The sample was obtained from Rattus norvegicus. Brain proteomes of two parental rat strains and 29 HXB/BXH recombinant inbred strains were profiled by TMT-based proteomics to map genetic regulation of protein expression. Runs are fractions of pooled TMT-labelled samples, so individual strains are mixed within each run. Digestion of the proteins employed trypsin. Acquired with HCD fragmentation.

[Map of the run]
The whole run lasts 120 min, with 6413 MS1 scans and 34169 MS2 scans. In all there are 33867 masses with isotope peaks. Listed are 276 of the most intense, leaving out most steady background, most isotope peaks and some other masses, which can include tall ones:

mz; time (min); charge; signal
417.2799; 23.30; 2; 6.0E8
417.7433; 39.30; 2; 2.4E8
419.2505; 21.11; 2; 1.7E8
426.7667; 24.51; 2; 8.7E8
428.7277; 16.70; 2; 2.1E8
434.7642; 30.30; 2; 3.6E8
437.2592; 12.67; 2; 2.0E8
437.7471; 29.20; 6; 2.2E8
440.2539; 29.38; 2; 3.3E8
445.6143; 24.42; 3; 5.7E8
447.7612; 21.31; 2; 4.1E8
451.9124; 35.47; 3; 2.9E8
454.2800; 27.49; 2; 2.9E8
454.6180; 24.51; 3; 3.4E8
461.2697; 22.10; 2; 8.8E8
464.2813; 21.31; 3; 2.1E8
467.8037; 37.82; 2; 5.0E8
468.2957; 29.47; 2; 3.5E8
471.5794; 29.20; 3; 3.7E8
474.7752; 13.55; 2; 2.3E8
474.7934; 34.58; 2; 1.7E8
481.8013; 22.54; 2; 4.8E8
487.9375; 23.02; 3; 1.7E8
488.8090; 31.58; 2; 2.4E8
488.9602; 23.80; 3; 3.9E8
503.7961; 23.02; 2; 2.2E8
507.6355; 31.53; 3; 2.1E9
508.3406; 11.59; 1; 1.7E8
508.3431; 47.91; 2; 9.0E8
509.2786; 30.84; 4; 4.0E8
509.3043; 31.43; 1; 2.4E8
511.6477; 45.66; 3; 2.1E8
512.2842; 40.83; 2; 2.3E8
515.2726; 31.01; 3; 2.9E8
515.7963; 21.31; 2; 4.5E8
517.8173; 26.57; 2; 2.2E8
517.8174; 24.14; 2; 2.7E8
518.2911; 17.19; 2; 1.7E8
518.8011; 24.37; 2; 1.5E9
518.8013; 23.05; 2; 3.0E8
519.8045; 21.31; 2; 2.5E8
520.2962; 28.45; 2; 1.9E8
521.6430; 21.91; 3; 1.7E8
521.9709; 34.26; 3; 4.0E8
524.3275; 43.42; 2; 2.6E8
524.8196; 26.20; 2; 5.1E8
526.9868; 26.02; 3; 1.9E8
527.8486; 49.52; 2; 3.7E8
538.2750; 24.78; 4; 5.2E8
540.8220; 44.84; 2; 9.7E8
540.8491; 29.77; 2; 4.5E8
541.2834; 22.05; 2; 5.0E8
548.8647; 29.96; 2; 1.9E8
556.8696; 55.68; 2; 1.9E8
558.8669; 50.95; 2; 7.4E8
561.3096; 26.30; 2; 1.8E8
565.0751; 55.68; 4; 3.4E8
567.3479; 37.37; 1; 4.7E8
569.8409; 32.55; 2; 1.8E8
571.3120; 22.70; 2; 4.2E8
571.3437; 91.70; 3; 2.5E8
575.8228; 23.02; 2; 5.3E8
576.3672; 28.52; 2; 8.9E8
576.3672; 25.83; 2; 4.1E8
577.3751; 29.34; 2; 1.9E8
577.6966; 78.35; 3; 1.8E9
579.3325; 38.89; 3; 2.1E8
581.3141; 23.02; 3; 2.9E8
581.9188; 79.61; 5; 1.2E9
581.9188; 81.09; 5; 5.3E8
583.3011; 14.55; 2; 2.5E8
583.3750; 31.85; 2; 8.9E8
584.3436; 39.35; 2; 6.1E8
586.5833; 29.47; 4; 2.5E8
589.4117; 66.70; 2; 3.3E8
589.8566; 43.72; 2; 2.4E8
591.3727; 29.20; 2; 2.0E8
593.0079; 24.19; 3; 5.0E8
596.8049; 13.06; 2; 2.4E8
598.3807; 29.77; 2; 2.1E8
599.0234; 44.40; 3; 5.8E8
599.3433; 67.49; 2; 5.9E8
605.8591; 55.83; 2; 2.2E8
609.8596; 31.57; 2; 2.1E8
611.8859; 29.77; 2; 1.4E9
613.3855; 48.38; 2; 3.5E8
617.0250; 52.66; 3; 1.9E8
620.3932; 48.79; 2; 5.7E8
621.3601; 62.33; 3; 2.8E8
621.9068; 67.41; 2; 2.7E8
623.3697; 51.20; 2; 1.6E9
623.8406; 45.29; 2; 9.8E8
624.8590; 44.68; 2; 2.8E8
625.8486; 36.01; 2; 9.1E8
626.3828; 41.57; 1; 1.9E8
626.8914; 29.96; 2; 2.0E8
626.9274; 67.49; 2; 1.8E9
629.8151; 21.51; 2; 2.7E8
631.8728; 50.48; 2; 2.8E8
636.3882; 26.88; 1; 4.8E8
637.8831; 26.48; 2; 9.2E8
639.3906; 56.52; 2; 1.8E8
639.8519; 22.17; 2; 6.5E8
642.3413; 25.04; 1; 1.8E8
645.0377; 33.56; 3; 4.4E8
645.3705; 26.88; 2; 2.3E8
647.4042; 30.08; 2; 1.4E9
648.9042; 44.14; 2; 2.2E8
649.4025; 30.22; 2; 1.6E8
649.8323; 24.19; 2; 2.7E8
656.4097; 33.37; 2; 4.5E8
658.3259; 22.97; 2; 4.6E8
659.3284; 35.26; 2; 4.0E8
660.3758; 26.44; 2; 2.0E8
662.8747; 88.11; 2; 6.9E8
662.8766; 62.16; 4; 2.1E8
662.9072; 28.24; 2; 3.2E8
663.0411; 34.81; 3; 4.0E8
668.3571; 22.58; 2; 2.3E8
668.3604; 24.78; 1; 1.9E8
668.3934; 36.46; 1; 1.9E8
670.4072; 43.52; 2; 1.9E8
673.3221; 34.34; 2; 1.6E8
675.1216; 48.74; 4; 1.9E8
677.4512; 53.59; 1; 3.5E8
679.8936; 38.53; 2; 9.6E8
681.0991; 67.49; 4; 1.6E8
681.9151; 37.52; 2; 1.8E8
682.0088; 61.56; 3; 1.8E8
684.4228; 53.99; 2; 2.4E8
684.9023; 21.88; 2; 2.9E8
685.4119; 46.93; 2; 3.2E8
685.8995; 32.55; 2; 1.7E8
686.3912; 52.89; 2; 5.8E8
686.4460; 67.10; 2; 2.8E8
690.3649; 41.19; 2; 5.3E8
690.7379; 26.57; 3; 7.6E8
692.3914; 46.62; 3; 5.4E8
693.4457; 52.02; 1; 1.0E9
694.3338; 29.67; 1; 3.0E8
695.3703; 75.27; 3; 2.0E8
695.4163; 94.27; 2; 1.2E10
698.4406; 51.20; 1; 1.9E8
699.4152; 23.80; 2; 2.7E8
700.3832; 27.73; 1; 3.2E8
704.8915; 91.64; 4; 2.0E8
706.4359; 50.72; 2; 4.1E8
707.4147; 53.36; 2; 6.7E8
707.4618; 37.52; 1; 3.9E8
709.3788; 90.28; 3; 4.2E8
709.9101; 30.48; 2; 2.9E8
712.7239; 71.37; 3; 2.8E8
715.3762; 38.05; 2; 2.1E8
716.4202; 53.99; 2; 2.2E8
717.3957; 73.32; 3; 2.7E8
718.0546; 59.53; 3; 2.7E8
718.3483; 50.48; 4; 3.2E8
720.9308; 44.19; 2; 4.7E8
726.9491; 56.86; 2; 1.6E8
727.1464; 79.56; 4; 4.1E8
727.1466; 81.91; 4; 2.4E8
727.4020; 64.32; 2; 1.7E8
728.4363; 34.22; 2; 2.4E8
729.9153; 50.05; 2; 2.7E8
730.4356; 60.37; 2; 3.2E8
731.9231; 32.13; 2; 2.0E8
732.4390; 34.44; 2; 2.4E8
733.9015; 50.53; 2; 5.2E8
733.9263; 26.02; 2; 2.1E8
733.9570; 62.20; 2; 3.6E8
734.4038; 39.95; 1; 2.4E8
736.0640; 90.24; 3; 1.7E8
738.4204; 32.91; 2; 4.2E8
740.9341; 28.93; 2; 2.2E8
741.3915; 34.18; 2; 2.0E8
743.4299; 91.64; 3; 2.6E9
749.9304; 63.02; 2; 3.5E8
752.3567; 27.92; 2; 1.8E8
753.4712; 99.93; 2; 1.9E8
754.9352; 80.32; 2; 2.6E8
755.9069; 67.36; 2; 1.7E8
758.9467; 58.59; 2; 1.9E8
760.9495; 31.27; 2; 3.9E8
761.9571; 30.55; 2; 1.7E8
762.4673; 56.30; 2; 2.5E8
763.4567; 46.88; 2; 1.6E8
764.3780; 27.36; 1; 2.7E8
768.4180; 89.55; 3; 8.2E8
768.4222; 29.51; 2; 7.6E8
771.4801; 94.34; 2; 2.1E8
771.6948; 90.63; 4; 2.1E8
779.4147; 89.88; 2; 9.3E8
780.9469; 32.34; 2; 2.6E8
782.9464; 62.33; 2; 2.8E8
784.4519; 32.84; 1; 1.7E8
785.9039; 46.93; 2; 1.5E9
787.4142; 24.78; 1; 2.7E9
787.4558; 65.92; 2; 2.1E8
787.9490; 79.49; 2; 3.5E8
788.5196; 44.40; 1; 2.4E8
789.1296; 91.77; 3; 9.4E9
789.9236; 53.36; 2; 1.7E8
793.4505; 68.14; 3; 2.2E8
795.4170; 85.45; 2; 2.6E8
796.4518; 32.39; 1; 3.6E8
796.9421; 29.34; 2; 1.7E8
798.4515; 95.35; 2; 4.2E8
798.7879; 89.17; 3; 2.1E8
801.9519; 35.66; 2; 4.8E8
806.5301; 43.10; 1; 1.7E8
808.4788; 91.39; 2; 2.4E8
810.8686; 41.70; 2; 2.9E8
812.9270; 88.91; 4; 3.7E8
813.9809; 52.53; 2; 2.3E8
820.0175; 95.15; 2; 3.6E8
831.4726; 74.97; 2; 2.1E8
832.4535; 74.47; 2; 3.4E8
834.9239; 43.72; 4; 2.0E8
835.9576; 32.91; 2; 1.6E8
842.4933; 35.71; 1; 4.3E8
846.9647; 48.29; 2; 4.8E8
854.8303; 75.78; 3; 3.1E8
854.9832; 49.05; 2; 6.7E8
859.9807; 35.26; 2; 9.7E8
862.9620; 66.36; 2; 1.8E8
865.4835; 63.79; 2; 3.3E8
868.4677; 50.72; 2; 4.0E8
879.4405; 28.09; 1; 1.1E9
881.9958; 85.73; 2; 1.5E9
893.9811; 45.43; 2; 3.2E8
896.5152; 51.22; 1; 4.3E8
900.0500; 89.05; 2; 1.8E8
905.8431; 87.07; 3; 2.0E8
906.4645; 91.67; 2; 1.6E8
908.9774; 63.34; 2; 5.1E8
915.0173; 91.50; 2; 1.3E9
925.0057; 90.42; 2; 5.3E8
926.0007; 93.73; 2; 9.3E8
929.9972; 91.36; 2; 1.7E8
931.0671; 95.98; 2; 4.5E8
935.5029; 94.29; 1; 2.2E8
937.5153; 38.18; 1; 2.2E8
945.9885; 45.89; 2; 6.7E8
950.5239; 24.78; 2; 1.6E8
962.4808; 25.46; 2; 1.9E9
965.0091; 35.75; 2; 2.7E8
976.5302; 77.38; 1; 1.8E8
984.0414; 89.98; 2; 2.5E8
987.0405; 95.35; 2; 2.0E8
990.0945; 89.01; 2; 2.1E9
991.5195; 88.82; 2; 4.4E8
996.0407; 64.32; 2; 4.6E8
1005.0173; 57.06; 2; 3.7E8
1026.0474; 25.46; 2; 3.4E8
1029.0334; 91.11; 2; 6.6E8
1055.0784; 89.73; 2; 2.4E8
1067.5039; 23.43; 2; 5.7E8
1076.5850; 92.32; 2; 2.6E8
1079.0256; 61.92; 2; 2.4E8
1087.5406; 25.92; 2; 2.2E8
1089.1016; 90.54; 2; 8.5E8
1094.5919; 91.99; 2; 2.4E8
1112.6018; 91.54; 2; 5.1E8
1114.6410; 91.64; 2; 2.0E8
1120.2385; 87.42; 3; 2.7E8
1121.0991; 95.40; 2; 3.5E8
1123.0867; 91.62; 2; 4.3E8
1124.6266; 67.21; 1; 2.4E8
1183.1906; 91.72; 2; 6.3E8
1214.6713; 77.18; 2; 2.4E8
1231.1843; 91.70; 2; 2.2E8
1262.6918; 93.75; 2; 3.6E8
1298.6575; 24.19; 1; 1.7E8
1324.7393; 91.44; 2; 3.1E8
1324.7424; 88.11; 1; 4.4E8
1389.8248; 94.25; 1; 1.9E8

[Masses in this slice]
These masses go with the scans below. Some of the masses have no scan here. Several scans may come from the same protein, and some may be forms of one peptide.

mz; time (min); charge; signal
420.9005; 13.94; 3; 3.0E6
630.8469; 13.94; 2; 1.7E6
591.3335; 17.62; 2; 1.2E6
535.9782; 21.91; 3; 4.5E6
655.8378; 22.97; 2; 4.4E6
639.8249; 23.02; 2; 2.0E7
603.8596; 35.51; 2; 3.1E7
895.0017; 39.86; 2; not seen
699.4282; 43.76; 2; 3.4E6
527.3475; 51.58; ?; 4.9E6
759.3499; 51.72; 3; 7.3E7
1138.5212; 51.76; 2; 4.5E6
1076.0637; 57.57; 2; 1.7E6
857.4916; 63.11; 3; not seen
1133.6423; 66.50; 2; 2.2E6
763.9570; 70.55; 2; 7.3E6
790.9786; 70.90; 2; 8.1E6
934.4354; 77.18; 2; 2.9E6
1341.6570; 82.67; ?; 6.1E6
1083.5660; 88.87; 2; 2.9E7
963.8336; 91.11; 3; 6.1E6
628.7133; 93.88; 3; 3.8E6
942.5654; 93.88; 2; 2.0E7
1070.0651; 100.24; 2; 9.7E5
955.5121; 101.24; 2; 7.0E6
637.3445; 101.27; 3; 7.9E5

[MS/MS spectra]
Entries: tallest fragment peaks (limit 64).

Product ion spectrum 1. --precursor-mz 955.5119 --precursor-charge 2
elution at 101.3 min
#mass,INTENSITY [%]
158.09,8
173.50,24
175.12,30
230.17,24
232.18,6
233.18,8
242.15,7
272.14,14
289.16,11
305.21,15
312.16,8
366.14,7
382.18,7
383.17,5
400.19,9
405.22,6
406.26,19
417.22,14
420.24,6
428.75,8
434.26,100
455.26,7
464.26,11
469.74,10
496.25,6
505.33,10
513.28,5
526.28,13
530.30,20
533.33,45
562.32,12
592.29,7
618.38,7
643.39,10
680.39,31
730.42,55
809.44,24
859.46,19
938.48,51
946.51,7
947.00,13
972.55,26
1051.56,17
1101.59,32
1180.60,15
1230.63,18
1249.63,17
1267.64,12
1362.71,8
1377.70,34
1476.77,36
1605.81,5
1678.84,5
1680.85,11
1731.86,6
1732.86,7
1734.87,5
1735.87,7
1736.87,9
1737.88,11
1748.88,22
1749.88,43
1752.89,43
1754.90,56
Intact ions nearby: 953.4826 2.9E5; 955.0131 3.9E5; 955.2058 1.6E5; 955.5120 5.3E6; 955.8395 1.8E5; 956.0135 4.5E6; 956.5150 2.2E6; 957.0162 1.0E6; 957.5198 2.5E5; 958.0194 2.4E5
Best hit: (+304.21)-EVFEEIESILQNR
Probability correct: 99%
Peak labels: 158.09 = y1-NH3 | 175.12 = y1 | 242.15 = internal LQ | 272.14 = y2-NH3 | 289.16 = y2 | 305.21 = cleaved tag | 400.19 = y3-NH3 | 406.26 = a1 | 417.22 = y3 | 434.26 = b1 | 505.33 = a2 | 513.28 = y4-NH3 | 530.30 = y4 | 533.33 = b2 | 643.39 = y5 | 680.39 = b3 | 730.42 = y6 | 809.44 = b4 | 859.46 = y7 | 938.48 = b5 | 946.51 = prec-H2O++ | 947.00 = prec-NH3++ | 972.55 = y8 | 1051.56 = b6 | 1101.59 = y9 | 1180.60 = b7 | 1230.63 = y10 | 1249.63 = b8-H2O | 1267.64 = b8 | 1362.71 = b9-H2O | 1377.70 = y11 | 1476.77 = y12

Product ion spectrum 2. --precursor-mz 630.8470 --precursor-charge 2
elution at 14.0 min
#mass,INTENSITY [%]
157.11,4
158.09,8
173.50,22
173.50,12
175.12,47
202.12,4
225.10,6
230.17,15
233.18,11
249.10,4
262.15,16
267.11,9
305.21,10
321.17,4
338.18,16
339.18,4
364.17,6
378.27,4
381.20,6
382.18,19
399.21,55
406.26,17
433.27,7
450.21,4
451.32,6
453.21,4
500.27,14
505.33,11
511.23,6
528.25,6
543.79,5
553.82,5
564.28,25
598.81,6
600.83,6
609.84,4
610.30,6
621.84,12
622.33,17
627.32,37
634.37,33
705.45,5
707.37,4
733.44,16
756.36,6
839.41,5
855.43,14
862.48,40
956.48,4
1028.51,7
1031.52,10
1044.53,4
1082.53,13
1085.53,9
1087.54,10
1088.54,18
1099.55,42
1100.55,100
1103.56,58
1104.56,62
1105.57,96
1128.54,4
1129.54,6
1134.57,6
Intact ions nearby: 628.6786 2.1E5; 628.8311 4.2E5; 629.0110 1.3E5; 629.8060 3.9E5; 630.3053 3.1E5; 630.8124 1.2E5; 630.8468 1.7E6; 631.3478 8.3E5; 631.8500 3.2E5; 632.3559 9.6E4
Best hit: (+304.21)-TVEVEHSR
Probability correct: 99%
Peak labels: 157.11 = y1-H2O | 158.09 = y1-NH3 | 175.12 = y1 | 262.15 = y2 | 305.21 = cleaved tag | 378.27 = a1 | 381.20 = y3-H2O | 382.18 = y3-NH3 | 399.21 = y3 | 406.26 = b1 | 453.21 = internal VEHS | 500.27 = b6++ | 505.33 = b2 | 511.23 = y4-NH3 | 528.25 = y4 | 543.79 = b7++ | 610.30 = y5-NH3 | 621.84 = prec-H2O++ | 622.33 = prec-NH3++ | 627.32 = y5 | 634.37 = b3 | 705.45 = a4 | 733.44 = b4 | 756.36 = y6 | 855.43 = y7 | 862.48 = b5

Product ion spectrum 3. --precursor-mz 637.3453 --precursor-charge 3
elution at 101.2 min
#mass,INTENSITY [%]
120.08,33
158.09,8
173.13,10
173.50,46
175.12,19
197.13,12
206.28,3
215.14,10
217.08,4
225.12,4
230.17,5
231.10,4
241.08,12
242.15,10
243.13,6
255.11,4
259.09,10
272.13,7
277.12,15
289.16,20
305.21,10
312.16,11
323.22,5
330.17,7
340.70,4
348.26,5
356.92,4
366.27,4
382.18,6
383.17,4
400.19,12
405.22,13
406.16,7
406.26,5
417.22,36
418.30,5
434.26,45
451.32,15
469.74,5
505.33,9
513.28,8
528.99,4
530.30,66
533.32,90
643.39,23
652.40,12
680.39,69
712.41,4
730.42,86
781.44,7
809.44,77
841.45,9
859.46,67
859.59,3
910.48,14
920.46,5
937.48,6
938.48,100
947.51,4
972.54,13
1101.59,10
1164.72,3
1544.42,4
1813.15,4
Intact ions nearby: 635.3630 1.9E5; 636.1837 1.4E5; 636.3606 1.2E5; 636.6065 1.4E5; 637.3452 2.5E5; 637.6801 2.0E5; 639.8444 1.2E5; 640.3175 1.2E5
Same neutral mass as scan 1, in a different charge state and at about the same time. Recurring here: that scan's y2, y3, y4, y5, y6, y7, y8 and y9.
Best hit: (+304.21)-EVFEEIESILQNR
Probability correct: 99%
Peak labels: 120.08 = immonium F | 158.09 = y1-NH3 | 175.12 = y1 | 215.14 = internal EI-CO | 217.08 = internal ES | 225.12 = internal EI-H2O | 231.10 = internal EE-CO | 241.08 = internal EE-H2O | 242.15 = internal LQ | 243.13 = internal EI | 259.09 = internal EE | 272.13 = y2-NH3 | 277.12 = internal FE | 289.16 = y2 | 305.21 = cleaved tag | 312.16 = internal IES-H2O | 330.17 = internal IES | 400.19 = y3-NH3 | 406.16 = internal FEE | 406.26 = a1 | 417.22 = y3 | 434.26 = b1 | 505.33 = a2 | 513.28 = y4-NH3 | 530.30 = y4 | 533.32 = b2 | 643.39 = y5 | 652.40 = a3 | 680.39 = b3 | 712.41 = y6-H2O | 730.42 = y6 | 781.44 = a4 | 809.44 = b4 | 841.45 = y7-H2O | 859.46 = y7 | 910.48 = a5 | 920.46 = b5-H2O | 938.48 = b5 | 972.54 = y8 | 1101.59 = y9

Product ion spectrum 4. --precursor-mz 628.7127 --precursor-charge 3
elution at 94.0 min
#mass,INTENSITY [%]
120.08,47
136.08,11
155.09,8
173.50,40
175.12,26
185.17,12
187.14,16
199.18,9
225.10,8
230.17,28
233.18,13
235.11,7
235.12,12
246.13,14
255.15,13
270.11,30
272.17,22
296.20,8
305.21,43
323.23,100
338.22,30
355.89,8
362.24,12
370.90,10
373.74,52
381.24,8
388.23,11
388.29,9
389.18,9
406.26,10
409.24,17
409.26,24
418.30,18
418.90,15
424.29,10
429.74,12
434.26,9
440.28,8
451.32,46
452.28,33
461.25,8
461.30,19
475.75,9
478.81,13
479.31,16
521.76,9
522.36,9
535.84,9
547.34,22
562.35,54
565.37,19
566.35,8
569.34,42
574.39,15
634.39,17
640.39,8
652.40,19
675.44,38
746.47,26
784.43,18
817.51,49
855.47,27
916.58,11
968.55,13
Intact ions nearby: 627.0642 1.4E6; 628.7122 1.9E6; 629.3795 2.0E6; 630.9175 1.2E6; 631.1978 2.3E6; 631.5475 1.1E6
Best hit: (+304.21)-TGVLAAVLASQPSIPR
Probability correct: 99%
Peak labels: 175.12 = y1 | 255.15 = y2-NH3 | 272.17 = y2 | 305.21 = cleaved tag | 406.26 = b1 | 562.35 = b3 | 569.34 = y5 | 675.44 = b4 | 746.47 = b5 | 784.43 = y7 | 817.51 = b6 | 855.47 = y8 | 916.58 = b7 | 968.55 = y9

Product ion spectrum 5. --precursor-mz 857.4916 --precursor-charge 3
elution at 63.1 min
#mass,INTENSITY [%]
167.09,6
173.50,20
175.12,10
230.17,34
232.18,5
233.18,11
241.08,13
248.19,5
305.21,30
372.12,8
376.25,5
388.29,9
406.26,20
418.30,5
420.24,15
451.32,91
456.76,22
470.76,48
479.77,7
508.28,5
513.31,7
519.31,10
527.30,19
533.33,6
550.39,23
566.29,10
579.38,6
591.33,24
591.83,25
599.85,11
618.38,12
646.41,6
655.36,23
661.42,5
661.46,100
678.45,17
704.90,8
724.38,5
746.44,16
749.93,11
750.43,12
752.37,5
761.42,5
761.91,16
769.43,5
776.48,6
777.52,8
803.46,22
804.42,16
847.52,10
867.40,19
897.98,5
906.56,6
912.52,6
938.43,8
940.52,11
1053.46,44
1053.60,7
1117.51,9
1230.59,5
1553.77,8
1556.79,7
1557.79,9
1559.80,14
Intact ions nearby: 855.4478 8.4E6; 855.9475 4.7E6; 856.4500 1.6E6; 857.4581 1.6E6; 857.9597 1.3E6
Best hit: (+304.21)-DVVQGHLQQVQQEVQVK(+304.21)
Probability correct: 99%
Peak labels: 305.21 = cleaved tag | 420.24 = b1 | 451.32 = y1 | 470.76 = b6++ | 519.31 = b2 | 527.30 = b7++ | 550.39 = y2 | 591.33 = b8++ | 591.83 = b8++ 13C | 618.38 = b3 | 655.36 = b9++ | 661.42 = y3-NH3 | 678.45 = y3 | 704.90 = b10++ | 746.44 = b4 | 750.43 = y10-H2O++ | 777.52 = y4 | 803.46 = b5 | 906.56 = y5 | 912.52 = a6 | 940.52 = b6 | 1053.60 = b7
Apparently also in the isolation window: (+304.21)-TC(+57.02)WDADPLK(+304.21) (2+), giving 566.29 = b2 | 661.46 = y3 | 752.37 = b3 | 776.48 = y4 | 847.52 = y5 | 867.40 = b4 | 938.43 = b5 | 1053.46 = b6

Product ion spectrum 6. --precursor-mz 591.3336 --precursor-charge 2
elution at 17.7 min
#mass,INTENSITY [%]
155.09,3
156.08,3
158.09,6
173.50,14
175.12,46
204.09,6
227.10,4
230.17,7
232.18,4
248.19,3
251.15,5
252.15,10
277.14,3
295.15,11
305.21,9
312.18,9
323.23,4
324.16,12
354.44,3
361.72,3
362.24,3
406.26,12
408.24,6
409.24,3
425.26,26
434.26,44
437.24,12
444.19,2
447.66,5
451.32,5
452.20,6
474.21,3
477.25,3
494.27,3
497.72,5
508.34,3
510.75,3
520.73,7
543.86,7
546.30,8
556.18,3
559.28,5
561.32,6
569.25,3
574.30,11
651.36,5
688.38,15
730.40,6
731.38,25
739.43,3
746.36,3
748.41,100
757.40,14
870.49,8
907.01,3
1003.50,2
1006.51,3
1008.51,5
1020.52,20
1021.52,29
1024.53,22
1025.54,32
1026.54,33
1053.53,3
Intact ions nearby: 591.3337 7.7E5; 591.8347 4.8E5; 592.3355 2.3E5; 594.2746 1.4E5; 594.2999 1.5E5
Best hit: (+304.21)-EPPEIHR
Probability correct: 95%
Peak labels: 158.09 = y1-NH3 | 175.12 = y1 | 227.10 = internal PE | 251.15 = internal IH | 295.15 = y2-NH3 | 305.21 = cleaved tag | 312.18 = y2 | 324.16 = internal PPE | 406.26 = a1 | 408.24 = y3-NH3 | 425.26 = y3 | 434.26 = b1 | 437.24 = internal PPEI | 477.25 = internal PEIH | 574.30 = internal PPEIH | 651.36 = y5 | 730.40 = y6-H2O | 731.38 = y6-NH3 | 748.41 = y6 | 757.40 = b4 | 870.49 = b5

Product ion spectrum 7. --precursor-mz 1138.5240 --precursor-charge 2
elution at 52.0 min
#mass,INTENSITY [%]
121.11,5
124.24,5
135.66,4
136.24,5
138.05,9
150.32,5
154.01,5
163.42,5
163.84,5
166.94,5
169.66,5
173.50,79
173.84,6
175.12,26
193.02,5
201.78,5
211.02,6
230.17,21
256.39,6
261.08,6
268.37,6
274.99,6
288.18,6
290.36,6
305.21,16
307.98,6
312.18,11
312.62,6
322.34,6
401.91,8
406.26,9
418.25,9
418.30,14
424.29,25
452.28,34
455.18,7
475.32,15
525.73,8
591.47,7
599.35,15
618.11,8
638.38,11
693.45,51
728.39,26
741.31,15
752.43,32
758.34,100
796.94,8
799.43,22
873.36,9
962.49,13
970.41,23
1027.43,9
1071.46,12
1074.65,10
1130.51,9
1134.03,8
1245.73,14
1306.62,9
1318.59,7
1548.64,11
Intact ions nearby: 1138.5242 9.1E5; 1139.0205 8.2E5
Best hit: (+304.21)-FFEAYNETPDGTQC(+57.02)HR
Probability correct: 99%
Peak labels: 175.12 = y1 | 305.21 = cleaved tag | 312.18 = y2 | 424.29 = a1 | 452.28 = b1 | 455.18 = y3-NH3 | 599.35 = b2 | 728.39 = b3 | 741.31 = y6-NH3 | 758.34 = y6 | 799.43 = b4 | 873.36 = y7 | 962.49 = b5 | 970.41 = y8 | 1071.46 = y9 | 1306.62 = b8 | 1548.64 = y13

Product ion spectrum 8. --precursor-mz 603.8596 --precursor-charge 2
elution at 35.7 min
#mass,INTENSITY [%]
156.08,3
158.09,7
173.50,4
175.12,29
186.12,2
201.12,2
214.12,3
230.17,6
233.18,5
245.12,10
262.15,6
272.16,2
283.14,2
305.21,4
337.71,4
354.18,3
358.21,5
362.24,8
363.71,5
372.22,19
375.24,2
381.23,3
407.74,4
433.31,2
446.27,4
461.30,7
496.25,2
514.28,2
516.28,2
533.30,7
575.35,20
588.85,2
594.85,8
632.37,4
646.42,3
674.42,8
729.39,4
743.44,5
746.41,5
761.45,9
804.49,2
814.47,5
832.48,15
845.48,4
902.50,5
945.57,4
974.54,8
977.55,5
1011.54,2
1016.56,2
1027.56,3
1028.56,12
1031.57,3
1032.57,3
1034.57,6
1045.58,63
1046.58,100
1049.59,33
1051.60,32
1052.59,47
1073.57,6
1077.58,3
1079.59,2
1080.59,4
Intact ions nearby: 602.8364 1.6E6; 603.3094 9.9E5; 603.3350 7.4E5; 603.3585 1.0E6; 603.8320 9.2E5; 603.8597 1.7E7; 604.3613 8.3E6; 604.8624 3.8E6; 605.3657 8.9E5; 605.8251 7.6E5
Best hit: (+304.21)-GVNVSALSR
Probability correct: 99%
Peak labels: 158.09 = y1-NH3 | 175.12 = y1 | 245.12 = y2-NH3 | 262.15 = y2 | 272.16 = internal SAL | 305.21 = cleaved tag | 358.21 = y3-NH3 | 362.24 = b1 | 375.24 = y3 | 433.31 = a2 | 446.27 = y4 | 461.30 = b2 | 516.28 = y5-NH3 | 533.30 = y5 | 575.35 = b3 | 594.85 = prec-H2O++ | 632.37 = y6 | 646.42 = a4 | 674.42 = b4 | 729.39 = y7-NH3 | 743.44 = b5-H2O | 746.41 = y7 | 761.45 = b5 | 804.49 = a6 | 814.47 = b6-H2O | 832.48 = b6 | 845.48 = y8 | 945.57 = b7

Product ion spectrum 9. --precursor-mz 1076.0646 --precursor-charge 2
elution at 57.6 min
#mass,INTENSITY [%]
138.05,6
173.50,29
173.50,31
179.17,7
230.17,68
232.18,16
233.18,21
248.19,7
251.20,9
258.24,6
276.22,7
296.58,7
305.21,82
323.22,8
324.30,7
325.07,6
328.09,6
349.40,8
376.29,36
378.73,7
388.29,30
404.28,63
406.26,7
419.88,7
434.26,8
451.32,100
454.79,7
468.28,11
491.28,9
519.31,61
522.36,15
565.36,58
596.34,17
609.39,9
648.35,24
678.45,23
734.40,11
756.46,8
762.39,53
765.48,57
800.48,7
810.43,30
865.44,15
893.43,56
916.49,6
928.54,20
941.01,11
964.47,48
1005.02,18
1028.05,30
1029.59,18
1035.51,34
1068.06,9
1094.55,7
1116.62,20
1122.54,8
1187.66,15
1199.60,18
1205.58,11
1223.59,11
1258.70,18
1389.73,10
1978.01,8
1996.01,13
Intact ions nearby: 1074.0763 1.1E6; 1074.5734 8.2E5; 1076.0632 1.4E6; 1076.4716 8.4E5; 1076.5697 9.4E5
Best hit: (+304.21)-VDENMAASTYSLNK(+304.21)
Probability correct: 99%
Peak labels: 305.21 = cleaved tag | 376.29 = a1 | 404.28 = b1 | 451.32 = y1 | 519.31 = b2 | 565.36 = y2 | 648.35 = b3 | 678.45 = y3 | 734.40 = a4 | 762.39 = b4 | 765.48 = y4 | 865.44 = a5 | 893.43 = b5 | 928.54 = y5 | 964.47 = b6 | 1029.59 = y6 | 1035.51 = b7 | 1094.55 = a8 | 1116.62 = y7 | 1122.54 = b8 | 1187.66 = y8 | 1205.58 = b9-H2O | 1223.59 = b9 | 1258.70 = y9 | 1389.73 = y10

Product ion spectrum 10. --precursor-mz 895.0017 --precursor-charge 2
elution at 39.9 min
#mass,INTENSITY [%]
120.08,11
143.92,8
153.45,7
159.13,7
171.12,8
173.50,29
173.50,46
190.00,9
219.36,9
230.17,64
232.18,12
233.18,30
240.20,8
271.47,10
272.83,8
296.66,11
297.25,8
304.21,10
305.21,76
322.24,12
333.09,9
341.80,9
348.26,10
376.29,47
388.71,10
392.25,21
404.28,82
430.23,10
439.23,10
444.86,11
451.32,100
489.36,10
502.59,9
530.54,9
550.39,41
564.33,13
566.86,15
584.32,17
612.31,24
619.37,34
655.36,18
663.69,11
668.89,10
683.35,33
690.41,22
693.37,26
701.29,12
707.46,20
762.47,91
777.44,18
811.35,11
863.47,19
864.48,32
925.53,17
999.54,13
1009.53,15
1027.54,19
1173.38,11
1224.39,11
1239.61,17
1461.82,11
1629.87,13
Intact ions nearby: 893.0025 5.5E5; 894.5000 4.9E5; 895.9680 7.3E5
Best hit: (+304.21)-VSQASSYPDVK(+304.21)
Probability correct: 99%
Peak labels: 305.21 = cleaved tag | 376.29 = a1 | 404.28 = b1 | 451.32 = y1 | 550.39 = y2 | 619.37 = b3 | 690.41 = b4 | 762.47 = y4 | 777.44 = b5 | 864.48 = b6 | 925.53 = y5 | 999.54 = a7 | 1009.53 = b7-H2O | 1027.54 = b7 | 1239.61 = b9

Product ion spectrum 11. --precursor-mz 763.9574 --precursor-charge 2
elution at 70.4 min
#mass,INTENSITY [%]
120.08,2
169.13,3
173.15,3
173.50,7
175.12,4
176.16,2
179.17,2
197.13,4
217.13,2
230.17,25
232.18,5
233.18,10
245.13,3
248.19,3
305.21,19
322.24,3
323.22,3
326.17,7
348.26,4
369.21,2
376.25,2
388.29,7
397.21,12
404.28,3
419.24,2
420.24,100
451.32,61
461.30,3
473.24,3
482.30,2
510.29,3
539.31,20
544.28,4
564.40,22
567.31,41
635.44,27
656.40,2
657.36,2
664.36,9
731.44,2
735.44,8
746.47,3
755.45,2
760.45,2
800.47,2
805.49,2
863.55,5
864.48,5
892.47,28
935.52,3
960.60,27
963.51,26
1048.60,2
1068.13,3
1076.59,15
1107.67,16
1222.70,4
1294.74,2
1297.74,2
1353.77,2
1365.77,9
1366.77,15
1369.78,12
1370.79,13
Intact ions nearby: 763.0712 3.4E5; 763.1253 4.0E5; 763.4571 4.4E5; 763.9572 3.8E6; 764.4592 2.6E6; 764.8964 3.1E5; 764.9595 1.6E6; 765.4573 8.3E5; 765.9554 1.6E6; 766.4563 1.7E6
Best hit: (+304.21)-DFPVEAIK(+304.21)
Probability correct: 99%
Peak labels: 120.08 = immonium F | 169.13 = internal PV-CO | 197.13 = internal PV | 217.13 = internal FP-CO | 245.13 = internal FP | 305.21 = cleaved tag | 326.17 = internal PVE | 397.21 = internal PVEA | 420.24 = b1 | 451.32 = y1 | 473.24 = internal FPVE | 510.29 = internal PVEAI | 539.31 = a2 | 564.40 = y2 | 567.31 = b2 | 635.44 = y3 | 664.36 = b3 | 746.47 = y4-H2O | 863.55 = y5 | 864.48 = a5 | 892.47 = b5 | 935.52 = a6 | 960.60 = y6 | 963.51 = b6 | 1048.60 = a7 | 1076.59 = b7 | 1107.67 = y7

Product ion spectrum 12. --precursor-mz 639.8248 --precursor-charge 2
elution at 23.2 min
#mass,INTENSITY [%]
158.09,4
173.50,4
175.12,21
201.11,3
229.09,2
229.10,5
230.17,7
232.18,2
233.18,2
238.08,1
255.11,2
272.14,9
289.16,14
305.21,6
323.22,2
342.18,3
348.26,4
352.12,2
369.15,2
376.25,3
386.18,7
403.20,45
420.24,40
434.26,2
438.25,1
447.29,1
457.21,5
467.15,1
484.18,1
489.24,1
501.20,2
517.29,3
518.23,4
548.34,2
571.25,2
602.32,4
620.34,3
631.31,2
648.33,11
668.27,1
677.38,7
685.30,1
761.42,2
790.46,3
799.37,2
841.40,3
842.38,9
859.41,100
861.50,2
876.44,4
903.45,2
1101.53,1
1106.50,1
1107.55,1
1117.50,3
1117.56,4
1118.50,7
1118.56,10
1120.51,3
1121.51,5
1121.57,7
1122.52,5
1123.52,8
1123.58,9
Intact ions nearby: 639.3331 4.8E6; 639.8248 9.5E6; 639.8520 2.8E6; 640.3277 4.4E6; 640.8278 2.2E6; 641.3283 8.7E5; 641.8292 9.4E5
Best hit: (+304.21)-DPMIDNNR
Probability correct: 99%
Peak labels: 158.09 = y1-NH3 | 175.12 = y1 | 201.11 = internal PM-CO | 229.09 = internal NN | 229.10 = internal PM | 272.14 = y2-NH3 | 289.16 = y2 | 305.21 = cleaved tag | 342.18 = internal PMI | 386.18 = y3-NH3 | 403.20 = y3 | 420.24 = b1 | 457.21 = internal PMID | 501.20 = y4-NH3 | 517.29 = b2 | 518.23 = y4 | 571.25 = internal PMIDN | 620.34 = a3 | 631.31 = y5 | 648.33 = b3 | 685.30 = internal PMIDNN | 761.42 = b4 | 841.40 = y7-H2O | 842.38 = y7-NH3 | 859.41 = y7 | 876.44 = b5

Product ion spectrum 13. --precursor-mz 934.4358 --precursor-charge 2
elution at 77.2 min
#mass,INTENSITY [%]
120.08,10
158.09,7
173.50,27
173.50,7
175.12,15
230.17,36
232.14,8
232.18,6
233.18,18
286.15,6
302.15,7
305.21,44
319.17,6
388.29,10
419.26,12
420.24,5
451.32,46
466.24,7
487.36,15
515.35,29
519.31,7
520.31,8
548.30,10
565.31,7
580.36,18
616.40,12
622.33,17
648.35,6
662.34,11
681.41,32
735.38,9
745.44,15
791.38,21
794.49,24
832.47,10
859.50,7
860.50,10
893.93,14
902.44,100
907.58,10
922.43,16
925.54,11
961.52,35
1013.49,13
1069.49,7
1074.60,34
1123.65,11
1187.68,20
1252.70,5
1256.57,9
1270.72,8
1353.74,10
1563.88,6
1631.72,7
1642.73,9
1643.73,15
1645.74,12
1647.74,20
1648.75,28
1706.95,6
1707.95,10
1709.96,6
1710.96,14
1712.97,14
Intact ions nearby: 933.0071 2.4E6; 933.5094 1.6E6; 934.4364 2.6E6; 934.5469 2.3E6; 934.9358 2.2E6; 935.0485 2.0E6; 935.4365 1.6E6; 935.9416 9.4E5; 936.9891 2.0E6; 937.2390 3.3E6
Best hit: (+304.21)-NENEMFSM(+15.99)VFSGR
Probability correct: 99%
Peak labels: 120.08 = immonium F | 158.09 = y1-NH3 | 175.12 = y1 | 232.14 = y2 | 302.15 = y3-NH3 | 305.21 = cleaved tag | 319.17 = y3 | 419.26 = b1 | 466.24 = y4 | 520.31 = a2 | 548.30 = b2 | 565.31 = y5 | 648.35 = y6-CH4SO | 662.34 = b3 | 735.38 = y7-CH4SO | 791.38 = b4 | 902.44 = prec-CH4SO++ | 922.43 = b5 | 1013.49 = y9-CH4SO | 1069.49 = b6 | 1256.57 = y11-CH4SO

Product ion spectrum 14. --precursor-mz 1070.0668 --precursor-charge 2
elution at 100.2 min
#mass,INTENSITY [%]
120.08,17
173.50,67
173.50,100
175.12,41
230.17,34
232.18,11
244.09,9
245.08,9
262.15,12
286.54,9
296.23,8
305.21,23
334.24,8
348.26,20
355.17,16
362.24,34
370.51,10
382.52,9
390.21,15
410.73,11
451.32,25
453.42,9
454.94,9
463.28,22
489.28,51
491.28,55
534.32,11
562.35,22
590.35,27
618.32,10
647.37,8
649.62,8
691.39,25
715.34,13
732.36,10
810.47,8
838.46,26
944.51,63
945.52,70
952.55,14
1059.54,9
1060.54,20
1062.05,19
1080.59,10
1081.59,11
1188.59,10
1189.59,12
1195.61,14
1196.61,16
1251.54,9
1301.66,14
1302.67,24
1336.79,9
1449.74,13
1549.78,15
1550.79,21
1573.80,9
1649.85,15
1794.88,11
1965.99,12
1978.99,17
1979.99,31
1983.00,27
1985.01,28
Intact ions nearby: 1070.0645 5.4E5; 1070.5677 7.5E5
Best hit: (+304.21)-GEVTFLEDVLNEVQSR
Probability correct: 99%
Peak labels: 120.08 = immonium F | 175.12 = y1 | 262.15 = y2 | 305.21 = cleaved tag | 334.24 = a1 | 362.24 = b1 | 390.21 = y3 | 463.28 = a2 | 489.28 = y4 | 491.28 = b2 | 562.35 = a3 | 590.35 = b3 | 618.32 = y5 | 691.39 = b4 | 715.34 = y6-NH3 | 732.36 = y6 | 810.47 = a5 | 838.46 = b5 | 944.51 = y8 | 945.52 = y8 13C | 1059.54 = y9 | 1080.59 = b7 | 1081.59 = b7 13C | 1188.59 = y10 | 1189.59 = y10 13C | 1195.61 = b8 | 1196.61 = b8 13C | 1301.66 = y11 | 1549.78 = y13 | 1550.79 = y13 13C

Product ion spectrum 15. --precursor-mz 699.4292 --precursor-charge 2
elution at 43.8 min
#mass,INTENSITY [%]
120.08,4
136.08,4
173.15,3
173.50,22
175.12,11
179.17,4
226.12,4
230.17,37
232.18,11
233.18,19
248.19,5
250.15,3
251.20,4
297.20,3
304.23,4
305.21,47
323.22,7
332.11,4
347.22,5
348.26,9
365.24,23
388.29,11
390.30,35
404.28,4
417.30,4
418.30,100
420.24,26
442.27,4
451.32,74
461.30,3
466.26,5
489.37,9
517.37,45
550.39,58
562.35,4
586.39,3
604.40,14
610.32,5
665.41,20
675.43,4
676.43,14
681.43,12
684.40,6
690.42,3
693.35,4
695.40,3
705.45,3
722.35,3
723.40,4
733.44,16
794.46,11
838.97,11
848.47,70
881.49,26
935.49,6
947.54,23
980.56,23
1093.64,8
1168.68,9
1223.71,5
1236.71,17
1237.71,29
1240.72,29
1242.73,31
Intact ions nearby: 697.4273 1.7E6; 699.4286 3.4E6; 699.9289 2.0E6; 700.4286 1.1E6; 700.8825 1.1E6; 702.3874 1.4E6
Best hit: (+304.21)-LVSEDVK(+304.21)
Probability correct: 99%
Peak labels: 305.21 = cleaved tag | 332.11 = internal SED | 390.30 = a1 | 418.30 = b1 | 451.32 = y1 | 489.37 = a2 | 517.37 = b2 | 550.39 = y2 | 586.39 = b3-H2O | 604.40 = b3 | 665.41 = y3 | 690.42 = prec-H2O++ | 705.45 = a4 | 733.44 = b4 | 794.46 = y4 | 848.47 = b5 | 881.49 = y5 | 947.54 = b6 | 980.56 = y6

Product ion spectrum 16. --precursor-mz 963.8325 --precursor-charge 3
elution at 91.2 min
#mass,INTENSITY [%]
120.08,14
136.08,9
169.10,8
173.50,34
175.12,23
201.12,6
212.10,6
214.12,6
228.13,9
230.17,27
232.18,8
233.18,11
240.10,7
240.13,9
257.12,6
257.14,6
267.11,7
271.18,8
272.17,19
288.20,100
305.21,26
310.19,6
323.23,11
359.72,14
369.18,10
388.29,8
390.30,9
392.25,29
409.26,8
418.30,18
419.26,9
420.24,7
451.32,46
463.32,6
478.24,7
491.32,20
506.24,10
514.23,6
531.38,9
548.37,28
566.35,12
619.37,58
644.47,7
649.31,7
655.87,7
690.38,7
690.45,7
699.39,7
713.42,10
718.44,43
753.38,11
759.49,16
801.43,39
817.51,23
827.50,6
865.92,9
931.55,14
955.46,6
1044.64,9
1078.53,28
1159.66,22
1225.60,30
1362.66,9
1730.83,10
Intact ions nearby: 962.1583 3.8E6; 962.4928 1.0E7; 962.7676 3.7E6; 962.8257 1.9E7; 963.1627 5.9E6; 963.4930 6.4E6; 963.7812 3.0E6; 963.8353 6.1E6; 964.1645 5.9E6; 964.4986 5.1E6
Best hit: (+304.21)-SVQVVNLDPAAEHFNYPVMADIR
Probability correct: 99%
Peak labels: 120.08 = immonium F | 136.08 = immonium Y | 169.10 = internal PA | 175.12 = y1 | 214.12 = internal VN | 228.13 = internal VQ | 240.13 = internal PAA | 267.11 = internal EH | 271.18 = y2-NH3 | 288.20 = y2 | 305.21 = cleaved tag | 369.18 = internal PAAE | 392.25 = b1 | 463.32 = a2 | 491.32 = b2 | 506.24 = internal PAAEH | 514.23 = internal PVMAD | 619.37 = b3 | 690.45 = a4 | 718.44 = b4 | 801.43 = y7 | 817.51 = b5 | 865.92 = y15++ | 931.55 = b6 | 1044.64 = b7 | 1078.53 = y9 | 1159.66 = b8 | 1225.60 = y10 | 1362.66 = y11 | 1730.83 = y15

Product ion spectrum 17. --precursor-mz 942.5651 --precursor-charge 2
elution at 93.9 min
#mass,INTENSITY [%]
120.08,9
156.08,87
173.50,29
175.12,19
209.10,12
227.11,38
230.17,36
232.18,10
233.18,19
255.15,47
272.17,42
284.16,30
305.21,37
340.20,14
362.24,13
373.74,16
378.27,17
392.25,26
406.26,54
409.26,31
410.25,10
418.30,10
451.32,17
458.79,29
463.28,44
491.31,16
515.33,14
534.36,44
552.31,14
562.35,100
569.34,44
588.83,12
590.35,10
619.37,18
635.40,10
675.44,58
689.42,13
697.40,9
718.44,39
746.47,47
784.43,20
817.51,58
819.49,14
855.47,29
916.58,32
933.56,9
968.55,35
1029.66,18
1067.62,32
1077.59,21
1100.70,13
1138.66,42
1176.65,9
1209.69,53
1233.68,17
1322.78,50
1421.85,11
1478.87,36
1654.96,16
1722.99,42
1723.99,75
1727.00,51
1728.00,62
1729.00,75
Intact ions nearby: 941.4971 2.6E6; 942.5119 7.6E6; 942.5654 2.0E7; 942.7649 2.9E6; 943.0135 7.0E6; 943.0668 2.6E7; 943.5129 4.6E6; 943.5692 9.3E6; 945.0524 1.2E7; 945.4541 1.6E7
Same neutral mass as scan 4, at another charge and at about the same time. The peaks in common include that scan's b6, b7, y1, y2, y5, y7, y8 and y9.
Best hit: (+304.21)-TGVLAAVLASQPSIPR
Probability correct: 99%
Peak labels: 175.12 = y1 | 255.15 = y2-NH3 | 272.17 = y2 | 305.21 = cleaved tag | 378.27 = a1 | 406.26 = b1 | 463.28 = b2 | 534.36 = a3 | 552.31 = y5-NH3 | 562.35 = b3 | 569.34 = y5 | 675.44 = b4 | 697.40 = y6 | 746.47 = b5 | 784.43 = y7 | 817.51 = b6 | 855.47 = y8 | 916.58 = b7 | 933.56 = prec-H2O++ | 968.55 = y9 | 1029.66 = b8 | 1067.62 = y10 | 1100.70 = b9 | 1138.66 = y11 | 1209.69 = y12 | 1322.78 = y13 | 1421.85 = y14 | 1478.87 = y15

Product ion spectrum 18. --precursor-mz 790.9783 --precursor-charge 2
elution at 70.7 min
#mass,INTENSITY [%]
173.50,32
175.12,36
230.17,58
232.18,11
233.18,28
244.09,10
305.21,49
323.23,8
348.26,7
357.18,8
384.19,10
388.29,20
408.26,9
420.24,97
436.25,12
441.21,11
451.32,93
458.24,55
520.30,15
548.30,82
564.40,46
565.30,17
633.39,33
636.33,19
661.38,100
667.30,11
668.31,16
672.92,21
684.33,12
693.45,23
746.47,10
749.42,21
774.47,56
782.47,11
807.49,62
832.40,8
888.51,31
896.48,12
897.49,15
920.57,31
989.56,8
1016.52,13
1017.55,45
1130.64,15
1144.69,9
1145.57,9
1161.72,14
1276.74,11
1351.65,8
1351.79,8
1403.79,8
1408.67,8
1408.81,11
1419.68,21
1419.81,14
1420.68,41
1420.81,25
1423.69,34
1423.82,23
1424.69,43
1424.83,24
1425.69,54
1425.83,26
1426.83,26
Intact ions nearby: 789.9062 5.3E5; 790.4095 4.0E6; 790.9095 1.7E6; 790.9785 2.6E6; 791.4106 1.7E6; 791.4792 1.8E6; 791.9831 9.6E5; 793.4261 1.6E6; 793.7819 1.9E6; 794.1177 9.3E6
Best hit: (+304.21)-DQLINELK(+304.21)
Probability correct: 99%
Peak labels: 244.09 = internal NE | 305.21 = cleaved tag | 357.18 = internal INE | 420.24 = b1 | 451.32 = y1 | 520.30 = a2 | 548.30 = b2 | 564.40 = y2 | 633.39 = a3 | 661.38 = b3 | 693.45 = y3 | 746.47 = a4 | 774.47 = b4 | 782.47 = prec-NH3++ | 807.49 = y4 | 888.51 = b5 | 920.57 = y5 | 989.56 = a6 | 1017.55 = b6 | 1130.64 = b7 | 1144.69 = y7-NH3 | 1161.72 = y7

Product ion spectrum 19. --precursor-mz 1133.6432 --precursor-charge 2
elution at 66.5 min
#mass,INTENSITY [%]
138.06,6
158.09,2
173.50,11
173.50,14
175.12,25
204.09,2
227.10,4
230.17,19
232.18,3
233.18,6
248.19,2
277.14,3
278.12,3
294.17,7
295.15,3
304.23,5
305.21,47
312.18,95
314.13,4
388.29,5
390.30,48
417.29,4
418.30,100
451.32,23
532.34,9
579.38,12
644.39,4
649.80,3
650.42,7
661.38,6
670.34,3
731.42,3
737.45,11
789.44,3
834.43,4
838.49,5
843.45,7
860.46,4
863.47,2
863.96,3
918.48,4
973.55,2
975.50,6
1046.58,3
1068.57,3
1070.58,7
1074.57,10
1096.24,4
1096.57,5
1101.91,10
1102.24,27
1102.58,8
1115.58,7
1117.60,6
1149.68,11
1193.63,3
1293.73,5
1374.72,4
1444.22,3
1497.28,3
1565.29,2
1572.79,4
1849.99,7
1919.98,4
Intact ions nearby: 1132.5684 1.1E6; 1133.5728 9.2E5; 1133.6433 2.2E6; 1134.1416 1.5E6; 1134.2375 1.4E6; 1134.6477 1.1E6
Best hit: (+304.21)-IPESELGSPTLTSAQK(+304.21)
Probability correct: 99%
Peak labels: 305.21 = cleaved tag | 314.13 = internal PES | 390.30 = a1 | 418.30 = b1 | 451.32 = y1 | 579.38 = y2 | 644.39 = b3 | 650.42 = y3 | 731.42 = b4 | 737.45 = y4 | 838.49 = y5 | 860.46 = b5 | 973.55 = b6 | 1117.60 = b8 | 1149.68 = y8 | 1293.73 = y10

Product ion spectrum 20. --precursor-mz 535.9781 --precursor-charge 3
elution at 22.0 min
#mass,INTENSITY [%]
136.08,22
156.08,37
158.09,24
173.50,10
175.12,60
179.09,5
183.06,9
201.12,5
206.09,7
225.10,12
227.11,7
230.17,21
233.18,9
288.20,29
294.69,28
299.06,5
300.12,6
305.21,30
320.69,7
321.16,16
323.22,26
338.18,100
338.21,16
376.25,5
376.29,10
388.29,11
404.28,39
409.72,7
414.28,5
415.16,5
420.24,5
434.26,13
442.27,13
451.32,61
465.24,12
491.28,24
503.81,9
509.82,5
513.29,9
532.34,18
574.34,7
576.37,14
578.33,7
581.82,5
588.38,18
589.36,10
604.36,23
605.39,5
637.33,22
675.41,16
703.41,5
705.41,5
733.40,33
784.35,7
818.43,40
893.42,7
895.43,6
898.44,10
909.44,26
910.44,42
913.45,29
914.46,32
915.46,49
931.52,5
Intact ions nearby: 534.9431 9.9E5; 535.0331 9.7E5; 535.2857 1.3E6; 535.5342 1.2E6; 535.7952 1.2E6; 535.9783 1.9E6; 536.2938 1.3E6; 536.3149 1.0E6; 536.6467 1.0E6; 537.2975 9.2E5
Best hit: (+304.21)-VQGNDISHK(+304.21)
Probability correct: 99%
Peak labels: 294.69 = y2++ | 305.21 = cleaved tag | 338.18 = internal ISH | 338.21 = y3++ | 376.29 = a1 | 404.28 = b1 | 415.16 = internal QGND | 451.32 = y1 | 532.34 = b2 | 588.38 = y2 | 589.36 = b3 | 675.41 = y3 | 703.41 = b4 | 818.43 = b5 | 931.52 = b6

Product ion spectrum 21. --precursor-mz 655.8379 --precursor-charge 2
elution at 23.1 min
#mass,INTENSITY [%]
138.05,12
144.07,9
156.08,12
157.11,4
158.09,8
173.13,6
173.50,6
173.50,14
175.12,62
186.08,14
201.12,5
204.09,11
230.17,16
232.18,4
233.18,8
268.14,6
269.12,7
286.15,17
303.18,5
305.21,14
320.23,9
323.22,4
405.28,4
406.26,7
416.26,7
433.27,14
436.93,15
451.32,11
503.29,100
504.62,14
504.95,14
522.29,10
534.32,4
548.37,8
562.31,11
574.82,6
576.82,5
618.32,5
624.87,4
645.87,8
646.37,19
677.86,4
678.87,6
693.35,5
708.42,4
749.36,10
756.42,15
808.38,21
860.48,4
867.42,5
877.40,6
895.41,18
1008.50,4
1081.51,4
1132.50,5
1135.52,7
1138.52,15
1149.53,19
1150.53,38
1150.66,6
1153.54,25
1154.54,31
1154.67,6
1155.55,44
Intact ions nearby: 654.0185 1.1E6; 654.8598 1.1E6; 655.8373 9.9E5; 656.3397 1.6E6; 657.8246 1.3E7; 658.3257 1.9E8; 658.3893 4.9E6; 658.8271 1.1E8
Best hit: (+304.21)-QEMDSLQR
Probability correct: 99%
Peak labels: 157.11 = y1-H2O | 158.09 = y1-NH3 | 175.12 = y1 | 286.15 = y2-NH3 | 303.18 = y2 | 305.21 = cleaved tag | 405.28 = a1 | 416.26 = y3 | 433.27 = b1 | 503.29 = y4 | 534.32 = a2 | 562.31 = b2 | 618.32 = y5 | 693.35 = b3 | 749.36 = y6 | 808.38 = b4 | 867.42 = a5 | 877.40 = b5-H2O | 895.41 = b5 | 1008.50 = b6

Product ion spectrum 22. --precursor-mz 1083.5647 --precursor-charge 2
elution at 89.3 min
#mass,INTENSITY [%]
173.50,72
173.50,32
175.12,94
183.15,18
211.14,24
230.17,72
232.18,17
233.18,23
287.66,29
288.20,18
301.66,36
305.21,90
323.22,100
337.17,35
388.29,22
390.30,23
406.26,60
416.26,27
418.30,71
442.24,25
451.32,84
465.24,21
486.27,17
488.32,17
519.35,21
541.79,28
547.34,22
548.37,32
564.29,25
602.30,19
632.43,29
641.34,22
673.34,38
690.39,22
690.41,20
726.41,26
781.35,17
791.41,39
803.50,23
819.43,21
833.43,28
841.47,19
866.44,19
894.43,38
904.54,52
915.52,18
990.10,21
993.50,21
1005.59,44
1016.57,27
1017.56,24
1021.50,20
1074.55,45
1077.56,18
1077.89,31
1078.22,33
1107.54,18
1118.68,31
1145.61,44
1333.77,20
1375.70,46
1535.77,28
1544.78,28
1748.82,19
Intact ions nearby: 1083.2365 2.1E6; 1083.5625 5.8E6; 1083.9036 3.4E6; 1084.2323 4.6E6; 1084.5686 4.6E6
Best hit: (+304.21)-LEEDTEETSGLLEQLR
Probability correct: 90%
Peak labels: 175.12 = y1 | 288.20 = y2 | 305.21 = cleaved tag | 390.30 = a1 | 416.26 = y3 | 418.30 = b1 | 519.35 = a2 | 547.34 = b2 | 791.41 = b4 | 915.52 = y8 | 1016.57 = y9 | 1021.50 = b6 | 1074.55 = prec-H2O++ | 1145.61 = y10 | 1375.70 = y12 | 1748.82 = y15

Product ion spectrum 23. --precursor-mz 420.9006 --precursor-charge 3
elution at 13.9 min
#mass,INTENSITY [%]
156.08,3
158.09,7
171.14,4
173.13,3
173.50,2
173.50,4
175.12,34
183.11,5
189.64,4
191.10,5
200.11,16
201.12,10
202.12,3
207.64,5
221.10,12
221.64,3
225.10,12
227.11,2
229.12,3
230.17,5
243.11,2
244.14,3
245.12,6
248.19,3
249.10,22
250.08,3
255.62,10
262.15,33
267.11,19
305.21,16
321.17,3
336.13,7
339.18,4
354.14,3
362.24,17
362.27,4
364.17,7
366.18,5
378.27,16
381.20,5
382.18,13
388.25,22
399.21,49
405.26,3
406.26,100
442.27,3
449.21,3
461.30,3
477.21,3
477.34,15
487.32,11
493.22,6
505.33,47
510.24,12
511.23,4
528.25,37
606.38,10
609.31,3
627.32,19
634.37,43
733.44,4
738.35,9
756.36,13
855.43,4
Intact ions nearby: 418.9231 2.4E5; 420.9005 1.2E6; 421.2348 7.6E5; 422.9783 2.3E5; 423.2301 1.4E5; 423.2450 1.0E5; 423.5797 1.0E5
The same neutral mass as scan 2, in a different charge state and at about the same time. Recurring here: scan 2's b4, y1, y2, y3, y4, y5, y6 and y7.
Best hit: (+304.21)-TVEVEHSR
Probability correct: 99%
Peak labels: 158.09 = y1-NH3 | 175.12 = y1 | 191.10 = y3-H2O++ | 200.11 = y3++ | 201.12 = internal VE-CO | 225.10 = internal HS | 229.12 = internal VE | 244.14 = y2-H2O | 245.12 = y2-NH3 | 249.10 = internal EH-H2O | 255.62 = y4-H2O++ | 262.15 = y2 | 267.11 = internal EH | 305.21 = cleaved tag | 336.13 = internal EHS-H2O | 354.14 = internal EHS | 366.18 = internal VEH | 378.27 = a1 | 381.20 = y3-H2O | 382.18 = y3-NH3 | 399.21 = y3 | 406.26 = b1 | 477.34 = a2 | 487.32 = b2-H2O | 505.33 = b2 | 510.24 = y4-H2O | 511.23 = y4-NH3 | 528.25 = y4 | 606.38 = a3 | 609.31 = y5-H2O | 627.32 = y5 | 634.37 = b3 | 733.44 = b4 | 738.35 = y6-H2O | 756.36 = y6 | 855.43 = y7

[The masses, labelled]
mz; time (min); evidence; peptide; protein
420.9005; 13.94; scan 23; (+304.21)-TVEVEHSR; Golga3
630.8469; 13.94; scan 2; (+304.21)-TVEVEHSR; Golga3
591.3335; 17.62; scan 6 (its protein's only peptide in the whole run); (+304.21)-EPPEIHR; Frmd5 (rests on one peptide)
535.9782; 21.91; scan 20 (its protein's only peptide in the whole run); (+304.21)-VQGNDISHK(+304.21); Vstm2a (rests on one peptide)
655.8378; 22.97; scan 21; (+304.21)-QEMDSLQR; Golga3
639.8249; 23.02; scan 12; (+304.21)-DPMIDNNR; Prmt5
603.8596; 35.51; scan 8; (+304.21)-GVNVSALSR; Atp6v1a
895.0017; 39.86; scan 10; (+304.21)-VSQASSYPDVK(+304.21); Tanc2
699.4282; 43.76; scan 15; (+304.21)-LVSEDVK(+304.21); Sorl1
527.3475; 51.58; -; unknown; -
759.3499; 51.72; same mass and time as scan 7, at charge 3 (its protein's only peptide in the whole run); (+304.21)-FFEAYNETPDGTQC(+57.02)HR; Ndufa11 (rests on one peptide)
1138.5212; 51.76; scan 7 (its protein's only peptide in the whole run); (+304.21)-FFEAYNETPDGTQC(+57.02)HR; Ndufa11 (rests on one peptide)
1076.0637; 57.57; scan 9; (+304.21)-VDENMAASTYSLNK(+304.21); Tanc2
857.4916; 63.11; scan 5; (+304.21)-DVVQGHLQQVQQEVQVK(+304.21); Macf1
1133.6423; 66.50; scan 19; (+304.21)-IPESELGSPTLTSAQK(+304.21); Tanc2
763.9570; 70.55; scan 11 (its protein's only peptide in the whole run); (+304.21)-DFPVEAIK(+304.21); Pnn (rests on one peptide)
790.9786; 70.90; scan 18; (+304.21)-DQLINELK(+304.21); Golga3
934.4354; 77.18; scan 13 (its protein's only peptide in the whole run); (+304.21)-NENEMFSM(+15.99)VFSGR; Atp6v0a1 (rests on one peptide)
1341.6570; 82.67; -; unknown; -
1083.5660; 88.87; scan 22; (+304.21)-LEEDTEETSGLLEQLR; Golga3
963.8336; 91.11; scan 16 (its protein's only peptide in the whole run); (+304.21)-SVQVVNLDPAAEHFNYPVMADIR; Gpn3 (rests on one peptide)
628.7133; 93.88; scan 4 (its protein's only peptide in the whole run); (+304.21)-TGVLAAVLASQPSIPR; Reps1 (rests on one peptide)
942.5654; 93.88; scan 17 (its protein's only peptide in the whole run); (+304.21)-TGVLAAVLASQPSIPR; Reps1 (rests on one peptide)
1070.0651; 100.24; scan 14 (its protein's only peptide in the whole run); (+304.21)-GEVTFLEDVLNEVQSR; Rars2 (rests on one peptide)
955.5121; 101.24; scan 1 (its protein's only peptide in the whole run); (+304.21)-EVFEEIESILQNR; Scrn3 (rests on one peptide)
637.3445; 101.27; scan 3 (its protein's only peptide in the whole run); (+304.21)-EVFEEIESILQNR; Scrn3 (rests on one peptide)

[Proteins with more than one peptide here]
- Scans 2, 18, 21, 22 and 23: 4 peptides of Golgin A3 (Golga3, D3ZLD5). These scans cover residues 795-810, 859-866, 892-899 and 1432-1439 of its 1487 residues.
- Scans 9, 10 and 19: 3 peptides of Protein TANC2 (Tanc2, A0A8L2R2A4). These scans cover residues 121-136, 302-315 and 2024-2034 of its 2076 residues.